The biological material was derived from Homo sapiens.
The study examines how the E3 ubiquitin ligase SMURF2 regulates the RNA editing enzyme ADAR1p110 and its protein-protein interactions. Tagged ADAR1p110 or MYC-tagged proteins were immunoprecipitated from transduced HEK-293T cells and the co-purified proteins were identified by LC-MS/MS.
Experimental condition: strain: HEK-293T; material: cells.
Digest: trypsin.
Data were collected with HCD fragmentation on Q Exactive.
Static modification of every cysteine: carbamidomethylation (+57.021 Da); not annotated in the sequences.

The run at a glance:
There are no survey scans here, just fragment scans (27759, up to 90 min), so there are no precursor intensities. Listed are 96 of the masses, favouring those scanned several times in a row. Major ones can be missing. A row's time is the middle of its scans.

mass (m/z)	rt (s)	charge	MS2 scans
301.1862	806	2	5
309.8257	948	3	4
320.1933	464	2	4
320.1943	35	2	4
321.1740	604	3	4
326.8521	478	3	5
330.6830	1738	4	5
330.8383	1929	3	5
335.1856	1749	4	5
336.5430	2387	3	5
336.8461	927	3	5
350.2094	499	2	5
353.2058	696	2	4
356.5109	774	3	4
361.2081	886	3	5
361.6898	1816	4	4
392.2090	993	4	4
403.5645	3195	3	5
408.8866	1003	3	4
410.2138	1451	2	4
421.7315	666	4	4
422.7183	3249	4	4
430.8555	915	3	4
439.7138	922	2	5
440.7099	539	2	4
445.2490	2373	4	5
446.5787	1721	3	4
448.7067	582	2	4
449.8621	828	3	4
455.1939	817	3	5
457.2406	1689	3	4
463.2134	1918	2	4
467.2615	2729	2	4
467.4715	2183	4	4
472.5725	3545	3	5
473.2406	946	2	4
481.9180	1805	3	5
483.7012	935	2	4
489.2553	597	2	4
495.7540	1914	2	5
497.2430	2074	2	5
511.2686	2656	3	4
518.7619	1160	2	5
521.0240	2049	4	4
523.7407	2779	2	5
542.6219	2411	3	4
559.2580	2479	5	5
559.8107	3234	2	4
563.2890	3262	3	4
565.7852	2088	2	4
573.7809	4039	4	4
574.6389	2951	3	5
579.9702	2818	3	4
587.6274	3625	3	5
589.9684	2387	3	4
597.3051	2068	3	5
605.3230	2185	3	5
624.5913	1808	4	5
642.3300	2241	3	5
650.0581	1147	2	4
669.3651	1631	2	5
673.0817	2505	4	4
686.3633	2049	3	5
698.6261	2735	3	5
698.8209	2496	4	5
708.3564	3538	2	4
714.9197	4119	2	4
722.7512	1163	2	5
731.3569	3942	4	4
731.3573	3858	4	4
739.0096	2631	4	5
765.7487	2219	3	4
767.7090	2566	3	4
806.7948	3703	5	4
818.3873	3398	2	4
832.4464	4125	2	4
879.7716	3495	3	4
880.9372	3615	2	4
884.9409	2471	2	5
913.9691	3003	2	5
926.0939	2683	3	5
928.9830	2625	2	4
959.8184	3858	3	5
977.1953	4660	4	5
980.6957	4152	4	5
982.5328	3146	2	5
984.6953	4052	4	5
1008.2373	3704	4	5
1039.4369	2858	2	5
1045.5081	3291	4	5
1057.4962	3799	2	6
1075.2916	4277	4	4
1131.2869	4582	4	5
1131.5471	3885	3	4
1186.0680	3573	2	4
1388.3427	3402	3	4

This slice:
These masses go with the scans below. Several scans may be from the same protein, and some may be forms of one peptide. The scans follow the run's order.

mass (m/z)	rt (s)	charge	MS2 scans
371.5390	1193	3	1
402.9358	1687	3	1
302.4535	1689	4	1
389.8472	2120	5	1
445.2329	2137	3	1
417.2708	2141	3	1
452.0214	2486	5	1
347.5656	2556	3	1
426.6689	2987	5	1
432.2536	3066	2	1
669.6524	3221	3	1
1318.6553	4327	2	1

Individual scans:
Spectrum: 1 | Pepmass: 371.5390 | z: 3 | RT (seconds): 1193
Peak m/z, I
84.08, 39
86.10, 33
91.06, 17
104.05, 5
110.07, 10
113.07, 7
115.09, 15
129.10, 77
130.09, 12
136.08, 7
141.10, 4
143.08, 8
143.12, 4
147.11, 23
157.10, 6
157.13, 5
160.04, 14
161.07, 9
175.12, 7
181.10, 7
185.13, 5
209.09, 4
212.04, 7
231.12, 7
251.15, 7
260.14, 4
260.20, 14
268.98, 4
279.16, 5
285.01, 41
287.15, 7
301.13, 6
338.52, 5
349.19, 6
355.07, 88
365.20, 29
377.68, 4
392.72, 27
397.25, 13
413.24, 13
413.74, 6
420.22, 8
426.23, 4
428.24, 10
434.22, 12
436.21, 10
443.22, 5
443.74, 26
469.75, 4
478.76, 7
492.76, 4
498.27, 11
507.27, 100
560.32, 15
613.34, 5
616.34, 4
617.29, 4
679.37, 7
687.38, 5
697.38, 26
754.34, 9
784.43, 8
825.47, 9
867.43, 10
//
Sequence: VGMKHYHLK
Confidence: confident
Fragment matches: {"immonium K-NH3": 84.08, "immonium L/I": 86.10, "immonium M": 104.05, "immonium H": 110.07, "a2": 129.10, "y1-NH3": 130.09, "immonium Y": 136.08, "y1": 147.11, "b2": 157.10, "internal HL": 251.15, "a3": 260.14, "y2": 260.20, "internal HY": 301.13, "y8 3+": 338.52, "y5 2+": 349.19, "y3": 397.25, "y6 2+": 413.24, "y7 2+": 478.76, "y8 2+": 507.27, "y4": 560.32, "y5": 697.38, "y6": 825.47}

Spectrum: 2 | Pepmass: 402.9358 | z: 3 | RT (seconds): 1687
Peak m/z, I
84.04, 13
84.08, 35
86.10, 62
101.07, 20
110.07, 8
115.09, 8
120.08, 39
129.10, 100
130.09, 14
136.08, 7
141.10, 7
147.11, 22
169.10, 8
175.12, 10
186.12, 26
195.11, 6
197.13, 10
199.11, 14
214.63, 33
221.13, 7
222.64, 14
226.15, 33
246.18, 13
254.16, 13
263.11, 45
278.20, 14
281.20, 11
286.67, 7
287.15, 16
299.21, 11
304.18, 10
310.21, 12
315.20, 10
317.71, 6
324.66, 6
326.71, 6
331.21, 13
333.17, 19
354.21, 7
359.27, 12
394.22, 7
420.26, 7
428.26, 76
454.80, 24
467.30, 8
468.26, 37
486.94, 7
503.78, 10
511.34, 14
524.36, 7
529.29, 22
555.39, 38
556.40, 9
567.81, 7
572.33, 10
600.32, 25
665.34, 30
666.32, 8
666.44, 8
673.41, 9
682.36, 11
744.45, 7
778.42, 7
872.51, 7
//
Sequence: GKLPKQPVIVK
Confidence: confident
Fragment matches: {"immonium Q-NH3": 84.04, "immonium K-NH3": 84.08, "immonium L/I": 86.10, "immonium Q": 101.07, "y1-H2O": 129.10, "y1-NH3": 130.09, "b3-H2O 2+": 141.10, "y1": 147.11, "b2-NH3": 169.10, "b2": 186.12, "y2": 246.18, "y5 2+": 278.20, "b3-H2O": 281.20, "b3": 299.21, "internal PVI": 310.21, "b6-H2O 2+": 317.71, "b6 2+": 326.71, "internal PKQ": 354.21, "y3": 359.27, "y8 2+": 454.80, "internal LPKQ": 467.30, "y9 2+": 511.34, "b5": 524.36, "y5": 555.39}
Probably co-isolated: KGHAVGDIPGVR (3+), giving y1 175.12, y3 331.21, b4 394.22, y4 428.26, b7 665.34, b8 778.42

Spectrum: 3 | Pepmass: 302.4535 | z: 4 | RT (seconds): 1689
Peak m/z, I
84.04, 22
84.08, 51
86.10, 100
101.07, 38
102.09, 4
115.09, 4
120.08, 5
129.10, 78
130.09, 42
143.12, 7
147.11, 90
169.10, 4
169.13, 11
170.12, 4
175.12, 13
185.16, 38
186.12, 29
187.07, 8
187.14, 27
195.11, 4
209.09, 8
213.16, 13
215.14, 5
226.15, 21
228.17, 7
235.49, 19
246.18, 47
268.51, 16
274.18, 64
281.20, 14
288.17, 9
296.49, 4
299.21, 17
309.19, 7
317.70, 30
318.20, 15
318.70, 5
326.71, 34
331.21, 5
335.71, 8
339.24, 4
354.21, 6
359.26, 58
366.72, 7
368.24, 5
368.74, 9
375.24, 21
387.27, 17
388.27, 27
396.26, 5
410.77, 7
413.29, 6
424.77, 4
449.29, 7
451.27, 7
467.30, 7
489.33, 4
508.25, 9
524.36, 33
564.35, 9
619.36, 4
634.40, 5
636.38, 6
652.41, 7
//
The same neutral mass as scan 2, in a different charge state and at about the same time. The peaks in common include scan 2's b2, b3, b5, b6 2+, y1, y2 and y3.
Sequence: GKLPKQPVIVK
Confidence: confident
Fragment matches: {"immonium Q-NH3": 84.04, "immonium K-NH3": 84.08, "immonium L/I": 86.10, "immonium Q": 101.07, "y1-H2O": 129.10, "y1-NH3": 130.09, "y1": 147.11, "b2-NH3": 169.10, "internal VI-CO": 185.16, "b2": 186.12, "internal VI": 213.16, "internal PK": 226.15, "y2-H2O": 228.17, "y2": 246.18, "b3-H2O": 281.20, "b3": 299.21, "b6-H2O 2+": 317.70, "b6-NH3 2+": 318.20, "b6 2+": 326.71, "internal KLP": 339.24, "internal PKQ": 354.21, "y3": 359.26, "b7-NH3 2+": 366.72, "b7 2+": 375.24, "b4": 396.26, "b8 2+": 424.77, "internal PKQP": 451.27, "internal LPKQ": 467.30, "b5": 524.36, "b6-H2O": 634.40, "b6": 652.41}

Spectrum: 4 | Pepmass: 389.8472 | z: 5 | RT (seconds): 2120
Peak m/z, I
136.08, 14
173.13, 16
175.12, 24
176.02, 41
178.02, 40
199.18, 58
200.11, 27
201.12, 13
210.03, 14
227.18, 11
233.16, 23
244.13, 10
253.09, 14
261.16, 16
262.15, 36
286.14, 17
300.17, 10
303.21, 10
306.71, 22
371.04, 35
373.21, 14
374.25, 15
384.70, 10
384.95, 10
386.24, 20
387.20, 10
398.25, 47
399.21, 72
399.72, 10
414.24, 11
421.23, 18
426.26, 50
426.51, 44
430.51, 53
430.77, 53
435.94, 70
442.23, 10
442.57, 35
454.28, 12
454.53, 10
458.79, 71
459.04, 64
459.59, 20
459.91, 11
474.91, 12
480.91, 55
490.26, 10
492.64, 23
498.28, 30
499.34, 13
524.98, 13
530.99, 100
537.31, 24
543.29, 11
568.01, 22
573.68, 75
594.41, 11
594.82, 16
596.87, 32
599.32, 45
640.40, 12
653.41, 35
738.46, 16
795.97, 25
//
Sequence: LIKDGLIIRKPVTVHSR
Confidence: confident
Fragment matches: {"internal VT-CO": 173.13, "y1": 175.12, "a2": 199.18, "y3 2+": 200.11, "internal VT": 201.12, "b2": 227.18, "internal KD": 244.13, "y2": 262.15, "internal DGL": 286.14, "y5 2+": 300.17, "y10 3+": 398.25, "y3": 399.21, "internal IKDG": 414.24, "y11 3+": 435.94, "y13 3+": 492.64, "y4": 498.28, "y14 3+": 530.99, "y15 3+": 573.68, "y10 2+": 596.87, "y5": 599.32, "b6": 640.40, "y11 2+": 653.41, "y13 2+": 738.46, "y14 2+": 795.97}

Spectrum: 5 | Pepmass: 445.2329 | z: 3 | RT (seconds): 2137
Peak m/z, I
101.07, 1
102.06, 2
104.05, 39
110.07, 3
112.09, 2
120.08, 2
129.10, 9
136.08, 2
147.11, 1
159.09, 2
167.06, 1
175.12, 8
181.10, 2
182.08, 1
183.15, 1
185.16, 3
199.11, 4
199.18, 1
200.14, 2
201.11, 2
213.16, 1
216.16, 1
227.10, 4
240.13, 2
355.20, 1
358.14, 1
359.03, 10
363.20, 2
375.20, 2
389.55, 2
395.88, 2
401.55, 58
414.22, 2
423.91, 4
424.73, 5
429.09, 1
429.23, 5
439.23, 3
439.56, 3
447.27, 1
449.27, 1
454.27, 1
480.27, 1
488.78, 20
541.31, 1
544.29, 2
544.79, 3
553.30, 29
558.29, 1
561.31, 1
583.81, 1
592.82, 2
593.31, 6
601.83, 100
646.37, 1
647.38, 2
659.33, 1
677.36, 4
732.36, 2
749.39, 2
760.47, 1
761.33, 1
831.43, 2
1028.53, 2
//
Sequence: MPEKVTWMRR
Confidence: confident
Fragment matches: {"immonium E": 102.06, "immonium M": 104.05, "immonium R-NH3": 112.09, "immonium W": 159.09, "y1": 175.12, "internal PE-CO": 199.11, "a2": 201.11, "internal PE": 227.10, "internal PEK": 355.20, "b3": 358.14, "y5 2+": 375.20, "y9 3+": 401.55, "y6 2+": 424.73, "prec-H2O 3+": 439.23, "prec-NH3 3+": 439.56, "internal PEKV": 454.27, "y7-NH3 2+": 480.27, "y7 2+": 488.78, "y8-H2O 2+": 544.29, "y8-NH3 2+": 544.79, "y8 2+": 553.30, "y9-H2O 2+": 592.82, "y9-NH3 2+": 593.31, "y9 2+": 601.83, "y5-NH3": 732.36, "y5": 749.39, "y6-NH3": 831.43}

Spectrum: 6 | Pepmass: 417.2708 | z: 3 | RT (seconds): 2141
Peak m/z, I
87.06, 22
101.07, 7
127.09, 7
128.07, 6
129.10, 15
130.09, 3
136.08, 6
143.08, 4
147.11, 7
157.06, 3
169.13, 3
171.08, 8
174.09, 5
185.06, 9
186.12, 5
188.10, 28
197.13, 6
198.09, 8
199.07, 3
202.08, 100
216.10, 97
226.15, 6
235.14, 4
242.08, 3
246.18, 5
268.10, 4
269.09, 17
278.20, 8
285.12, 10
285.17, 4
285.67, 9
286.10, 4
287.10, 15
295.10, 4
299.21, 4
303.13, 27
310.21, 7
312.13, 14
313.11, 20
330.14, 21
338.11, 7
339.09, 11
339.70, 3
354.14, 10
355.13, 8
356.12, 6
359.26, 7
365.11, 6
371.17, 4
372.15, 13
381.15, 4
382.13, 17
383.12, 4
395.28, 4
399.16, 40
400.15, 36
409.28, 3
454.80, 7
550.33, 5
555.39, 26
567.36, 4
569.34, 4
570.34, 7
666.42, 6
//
Sequence: GKLPK[Carbamyl]QPVIVK
Confidence: possible
Fragment matches: {"immonium Q": 101.07, "y1-H2O": 129.10, "y1-NH3": 130.09, "y1": 147.11, "b2": 186.12, "y2": 246.18, "y5 2+": 278.20, "b3": 299.21, "b6-NH3 2+": 339.70, "y3": 359.26, "b5-NH3": 550.33, "y5": 555.39, "b5": 567.36, "y6-NH3": 666.42}

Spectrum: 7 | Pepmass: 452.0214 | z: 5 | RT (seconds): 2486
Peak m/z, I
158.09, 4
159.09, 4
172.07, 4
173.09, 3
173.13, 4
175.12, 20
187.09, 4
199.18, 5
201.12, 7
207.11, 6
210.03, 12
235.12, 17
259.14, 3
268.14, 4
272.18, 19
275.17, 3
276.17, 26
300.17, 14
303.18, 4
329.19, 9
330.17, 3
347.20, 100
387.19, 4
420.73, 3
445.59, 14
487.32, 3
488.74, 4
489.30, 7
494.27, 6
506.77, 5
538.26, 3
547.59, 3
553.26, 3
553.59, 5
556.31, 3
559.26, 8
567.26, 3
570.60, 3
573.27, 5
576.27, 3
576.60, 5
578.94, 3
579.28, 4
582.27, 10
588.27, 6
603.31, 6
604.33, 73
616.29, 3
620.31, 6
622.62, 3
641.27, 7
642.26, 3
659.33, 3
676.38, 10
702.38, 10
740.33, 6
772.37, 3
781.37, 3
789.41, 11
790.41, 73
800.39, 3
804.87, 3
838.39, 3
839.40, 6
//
Sequence: HPGSFDVVHVKDAN[Deamidated]GNSFATR
Confidence: probable
Fragment matches: {"y1-NH3": 158.09, "y1": 175.12, "b2": 235.12, "y2-NH3": 259.14, "y2": 276.17, "y3-H2O": 329.19, "y3-NH3": 330.17, "y3": 347.20, "b9 2+": 488.74, "y4": 494.27, "b10 2+": 538.26, "b16 3+": 559.26, "y11-H2O 2+": 582.27, "b17 3+": 588.27, "b6": 641.27, "b7": 740.33, "b15-H2O 2+": 772.37, "b15 2+": 781.37, "b16 2+": 838.39, "b8": 839.40}

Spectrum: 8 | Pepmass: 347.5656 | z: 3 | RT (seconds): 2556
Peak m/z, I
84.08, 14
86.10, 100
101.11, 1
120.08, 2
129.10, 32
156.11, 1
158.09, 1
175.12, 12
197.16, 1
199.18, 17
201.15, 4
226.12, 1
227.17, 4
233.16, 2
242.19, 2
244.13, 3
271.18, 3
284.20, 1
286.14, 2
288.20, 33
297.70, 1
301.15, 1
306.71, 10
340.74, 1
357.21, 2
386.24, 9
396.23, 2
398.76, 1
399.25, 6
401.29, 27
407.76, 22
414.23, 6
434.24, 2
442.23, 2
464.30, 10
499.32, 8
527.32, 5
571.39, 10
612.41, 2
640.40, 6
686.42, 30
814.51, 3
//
Relative to scan 4, the neutral mass is about 904.52 Da lighter. The peaks in common include that scan's b2, b6 and y1. Moved by the same mass, divided by the ion's charge: scan 4's y11 2+ to 201.15 (y3 2+ here).
Sequence: LIKDGLIIR
Confidence: confident
Fragment matches: {"immonium K-NH3": 84.08, "immonium L/I": 86.10, "immonium K": 101.11, "y1-NH3": 158.09, "y1": 175.12, "a2": 199.18, "y3 2+": 201.15, "b2": 227.17, "internal IK": 242.19, "internal KD": 244.13, "y2-NH3": 271.18, "internal GLI": 284.20, "internal DGL": 286.14, "y2": 288.20, "internal KDG": 301.15, "internal IKD": 357.21, "y7-H2O 2+": 398.76, "y7-NH3 2+": 399.25, "y3": 401.29, "y7 2+": 407.76, "internal IKDG": 414.23, "y8 2+": 464.30, "a5": 499.32, "b5": 527.32, "y5": 571.39, "a6": 612.41, "b6": 640.40, "y6": 686.42, "y7": 814.51}

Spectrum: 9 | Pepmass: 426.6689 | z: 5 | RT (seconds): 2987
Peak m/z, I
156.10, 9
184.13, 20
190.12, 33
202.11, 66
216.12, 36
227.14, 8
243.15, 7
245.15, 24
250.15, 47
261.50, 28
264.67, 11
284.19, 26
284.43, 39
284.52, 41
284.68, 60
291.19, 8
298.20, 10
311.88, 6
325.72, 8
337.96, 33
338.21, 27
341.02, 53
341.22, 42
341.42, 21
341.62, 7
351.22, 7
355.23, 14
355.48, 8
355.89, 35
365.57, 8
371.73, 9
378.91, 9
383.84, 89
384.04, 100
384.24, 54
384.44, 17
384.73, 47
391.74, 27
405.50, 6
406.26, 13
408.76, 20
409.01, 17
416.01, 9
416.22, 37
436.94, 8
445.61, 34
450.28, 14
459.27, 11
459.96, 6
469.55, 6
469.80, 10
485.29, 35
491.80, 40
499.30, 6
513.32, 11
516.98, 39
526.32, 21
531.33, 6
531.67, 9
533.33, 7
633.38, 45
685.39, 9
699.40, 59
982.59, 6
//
Sequence: no peptide assigned

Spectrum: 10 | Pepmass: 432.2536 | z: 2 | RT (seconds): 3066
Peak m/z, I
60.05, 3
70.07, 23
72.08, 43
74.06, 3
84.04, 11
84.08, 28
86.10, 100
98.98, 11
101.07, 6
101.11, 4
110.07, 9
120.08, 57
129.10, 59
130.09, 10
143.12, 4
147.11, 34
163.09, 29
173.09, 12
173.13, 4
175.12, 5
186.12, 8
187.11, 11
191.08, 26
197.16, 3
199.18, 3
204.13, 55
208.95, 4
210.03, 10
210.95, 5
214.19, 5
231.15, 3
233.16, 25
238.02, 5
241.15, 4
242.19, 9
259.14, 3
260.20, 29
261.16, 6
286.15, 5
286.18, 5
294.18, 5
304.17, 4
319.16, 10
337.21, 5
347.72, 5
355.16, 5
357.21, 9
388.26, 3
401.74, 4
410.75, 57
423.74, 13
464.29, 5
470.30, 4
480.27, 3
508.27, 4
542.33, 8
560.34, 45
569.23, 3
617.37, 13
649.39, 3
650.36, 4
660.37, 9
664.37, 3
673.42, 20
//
Sequence: [Carbamyl]-FIKIDGK
Confidence: likely
Other candidates: [Carbamyl]-FLKIDGK - unlikely
These differ only by I and L, which have the same mass.
Fragment matches (first sequence): {"immonium K-NH3": 84.08, "immonium L/I": 86.10, "immonium K": 101.11, "immonium F": 120.08, "y1-H2O": 129.10, "y1-NH3": 130.09, "y1": 147.11, "a1": 163.09, "y2-H2O": 186.12, "y2-NH3": 187.11, "b1": 191.08, "y2": 204.13, "internal IK-CO": 214.19, "internal IK": 242.19, "b2-H2O": 286.15, "b2": 304.17, "y3": 319.16, "y6 2+": 337.21, "internal KID": 357.21, "prec-NH3 2+": 423.74, "internal IKID": 470.30, "y5-H2O": 542.33, "y5": 560.34, "b5": 660.37, "y6": 673.42}

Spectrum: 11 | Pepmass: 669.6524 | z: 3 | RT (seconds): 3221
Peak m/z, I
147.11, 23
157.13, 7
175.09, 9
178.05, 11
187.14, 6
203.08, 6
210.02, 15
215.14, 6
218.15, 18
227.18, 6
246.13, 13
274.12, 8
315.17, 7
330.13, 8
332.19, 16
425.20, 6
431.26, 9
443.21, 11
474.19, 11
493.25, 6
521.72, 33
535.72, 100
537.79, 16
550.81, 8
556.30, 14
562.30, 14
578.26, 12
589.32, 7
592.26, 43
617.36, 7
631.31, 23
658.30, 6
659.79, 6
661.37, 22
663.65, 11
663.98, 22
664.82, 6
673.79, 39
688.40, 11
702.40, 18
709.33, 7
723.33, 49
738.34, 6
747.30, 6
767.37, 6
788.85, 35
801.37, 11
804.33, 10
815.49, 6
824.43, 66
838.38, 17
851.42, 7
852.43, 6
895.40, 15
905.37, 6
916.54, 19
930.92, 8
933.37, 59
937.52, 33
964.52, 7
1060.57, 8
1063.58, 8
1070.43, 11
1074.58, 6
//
Sequence: DRSDCLGEHLYVMVNAK
Confidence: confident
Fragment matches: {"y1": 147.11, "y2": 218.15, "internal CL-CO": 246.13, "internal CL": 274.12, "y3-NH3": 315.17, "y3": 332.19, "y4": 431.26, "b4": 474.19, "internal YVMV": 493.25, "b9 2+": 535.72, "y9 2+": 537.79, "y5": 562.30, "b10 2+": 592.26, "y16 3+": 631.31, "y6": 661.37, "prec-H2O 3+": 663.65, "prec-NH3 3+": 663.98, "b11 2+": 673.79, "b12 2+": 723.33, "b13 2+": 788.85, "b7": 804.33, "y7": 824.43, "b14 2+": 838.38, "b15 2+": 895.40, "b16 2+": 930.92, "b8": 933.37, "y8": 937.52, "b9": 1070.43, "y9": 1074.58}

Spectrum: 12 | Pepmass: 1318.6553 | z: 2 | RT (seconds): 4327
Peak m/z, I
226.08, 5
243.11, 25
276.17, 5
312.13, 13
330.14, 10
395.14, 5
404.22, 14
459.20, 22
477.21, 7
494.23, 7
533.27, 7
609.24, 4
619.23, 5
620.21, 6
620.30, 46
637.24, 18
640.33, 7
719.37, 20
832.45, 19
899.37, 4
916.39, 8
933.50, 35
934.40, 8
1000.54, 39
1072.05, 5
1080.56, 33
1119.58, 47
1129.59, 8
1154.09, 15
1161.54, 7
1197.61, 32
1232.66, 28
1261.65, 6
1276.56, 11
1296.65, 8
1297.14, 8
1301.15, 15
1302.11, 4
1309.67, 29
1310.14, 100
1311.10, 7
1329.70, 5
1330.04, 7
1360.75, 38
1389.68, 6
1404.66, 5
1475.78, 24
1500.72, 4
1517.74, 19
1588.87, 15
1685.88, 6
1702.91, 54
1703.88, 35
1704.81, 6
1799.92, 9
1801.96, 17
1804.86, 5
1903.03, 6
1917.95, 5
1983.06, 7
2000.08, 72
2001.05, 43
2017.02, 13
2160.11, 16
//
Sequence: NQSFCPTVNLDKLWTLVSEQTR
Confidence: confident
Fragment matches: {"b2-NH3": 226.08, "b2": 243.11, "y2": 276.17, "b3-H2O": 312.13, "b3": 330.14, "internal SFC": 395.14, "y3": 404.22, "b4-H2O": 459.20, "b4": 477.21, "y4": 533.27, "a5": 609.24, "b5-H2O": 619.23, "b5-NH3": 620.21, "y5": 620.30, "b5": 637.24, "internal PTVNLD": 640.33, "y6": 719.37, "y7": 832.45, "b8-H2O": 916.39, "y8": 933.50, "b8": 934.40, "y17 2+": 1000.54, "y18-NH3 2+": 1072.05, "y18 2+": 1080.56, "y9": 1119.58, "y19 2+": 1154.09, "b10": 1161.54, "y20 2+": 1197.61, "y10": 1232.66, "y21 2+": 1261.65, "b11": 1276.56, "prec-NH3 2+": 1310.14, "y11": 1360.75, "b12": 1404.66, "y12": 1475.78, "b13-NH3": 1500.72, "b13": 1517.74, "y13": 1588.87, "y14-NH3": 1685.88, "y14": 1702.91, "y15": 1801.96, "b15": 1804.86, "y16": 1903.03, "b16": 1917.95, "y17-NH3": 1983.06, "y17": 2000.08, "b17": 2017.02, "y18": 2160.11}

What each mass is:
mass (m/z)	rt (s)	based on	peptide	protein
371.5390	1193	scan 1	VGMKHYHLK	RPL27A
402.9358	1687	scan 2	GKLPKQPVIVK	RPL27A
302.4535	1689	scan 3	GKLPKQPVIVK	RPL27A
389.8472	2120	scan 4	LIKDGLIIRKPVTVHSR	RPL19
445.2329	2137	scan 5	MPEKVTWMRR	RPL19
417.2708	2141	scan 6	GKLPK[Carbamyl]QPVIVK (only a guess)	RPL27A, if the peptide is right
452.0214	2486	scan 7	HPGSFDVVHVKDAN[Deamidated]GNSFATR	RPS4X (or a close relative)
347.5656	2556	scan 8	LIKDGLIIR	RPL19
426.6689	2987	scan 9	no label	-
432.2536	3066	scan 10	[Carbamyl]-FIKIDGK (I or L uncertain)	RPS4X (or a close relative)
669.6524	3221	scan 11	DRSDCLGEHLYVMVNAK	CLNS1A
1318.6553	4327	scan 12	NQSFCPTVNLDKLWTLVSEQTR	RPL27A

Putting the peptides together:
- Scans 1, 2, 3 and 12: 3 peptides of Large ribosomal subunit protein uL15 (RPL27A, P46776). These scans cover residues 56-64, 66-87 and 115-125 of its 148 residues. Scan 6 may belong here too.
- Scans 4, 5 and 8: 3 peptides of Large ribosomal subunit protein eL19 (RPL19, P84098). These scans cover residues 44-60 and 89-98 of its 196 residues.
- Scans 7 and 10: 2 peptides of Small ribosomal subunit protein eS4, X isoform (RPS4X, P62701). These scans cover residues 69-75 and 201-221 of its 263 residues. Each could also come from a close relative.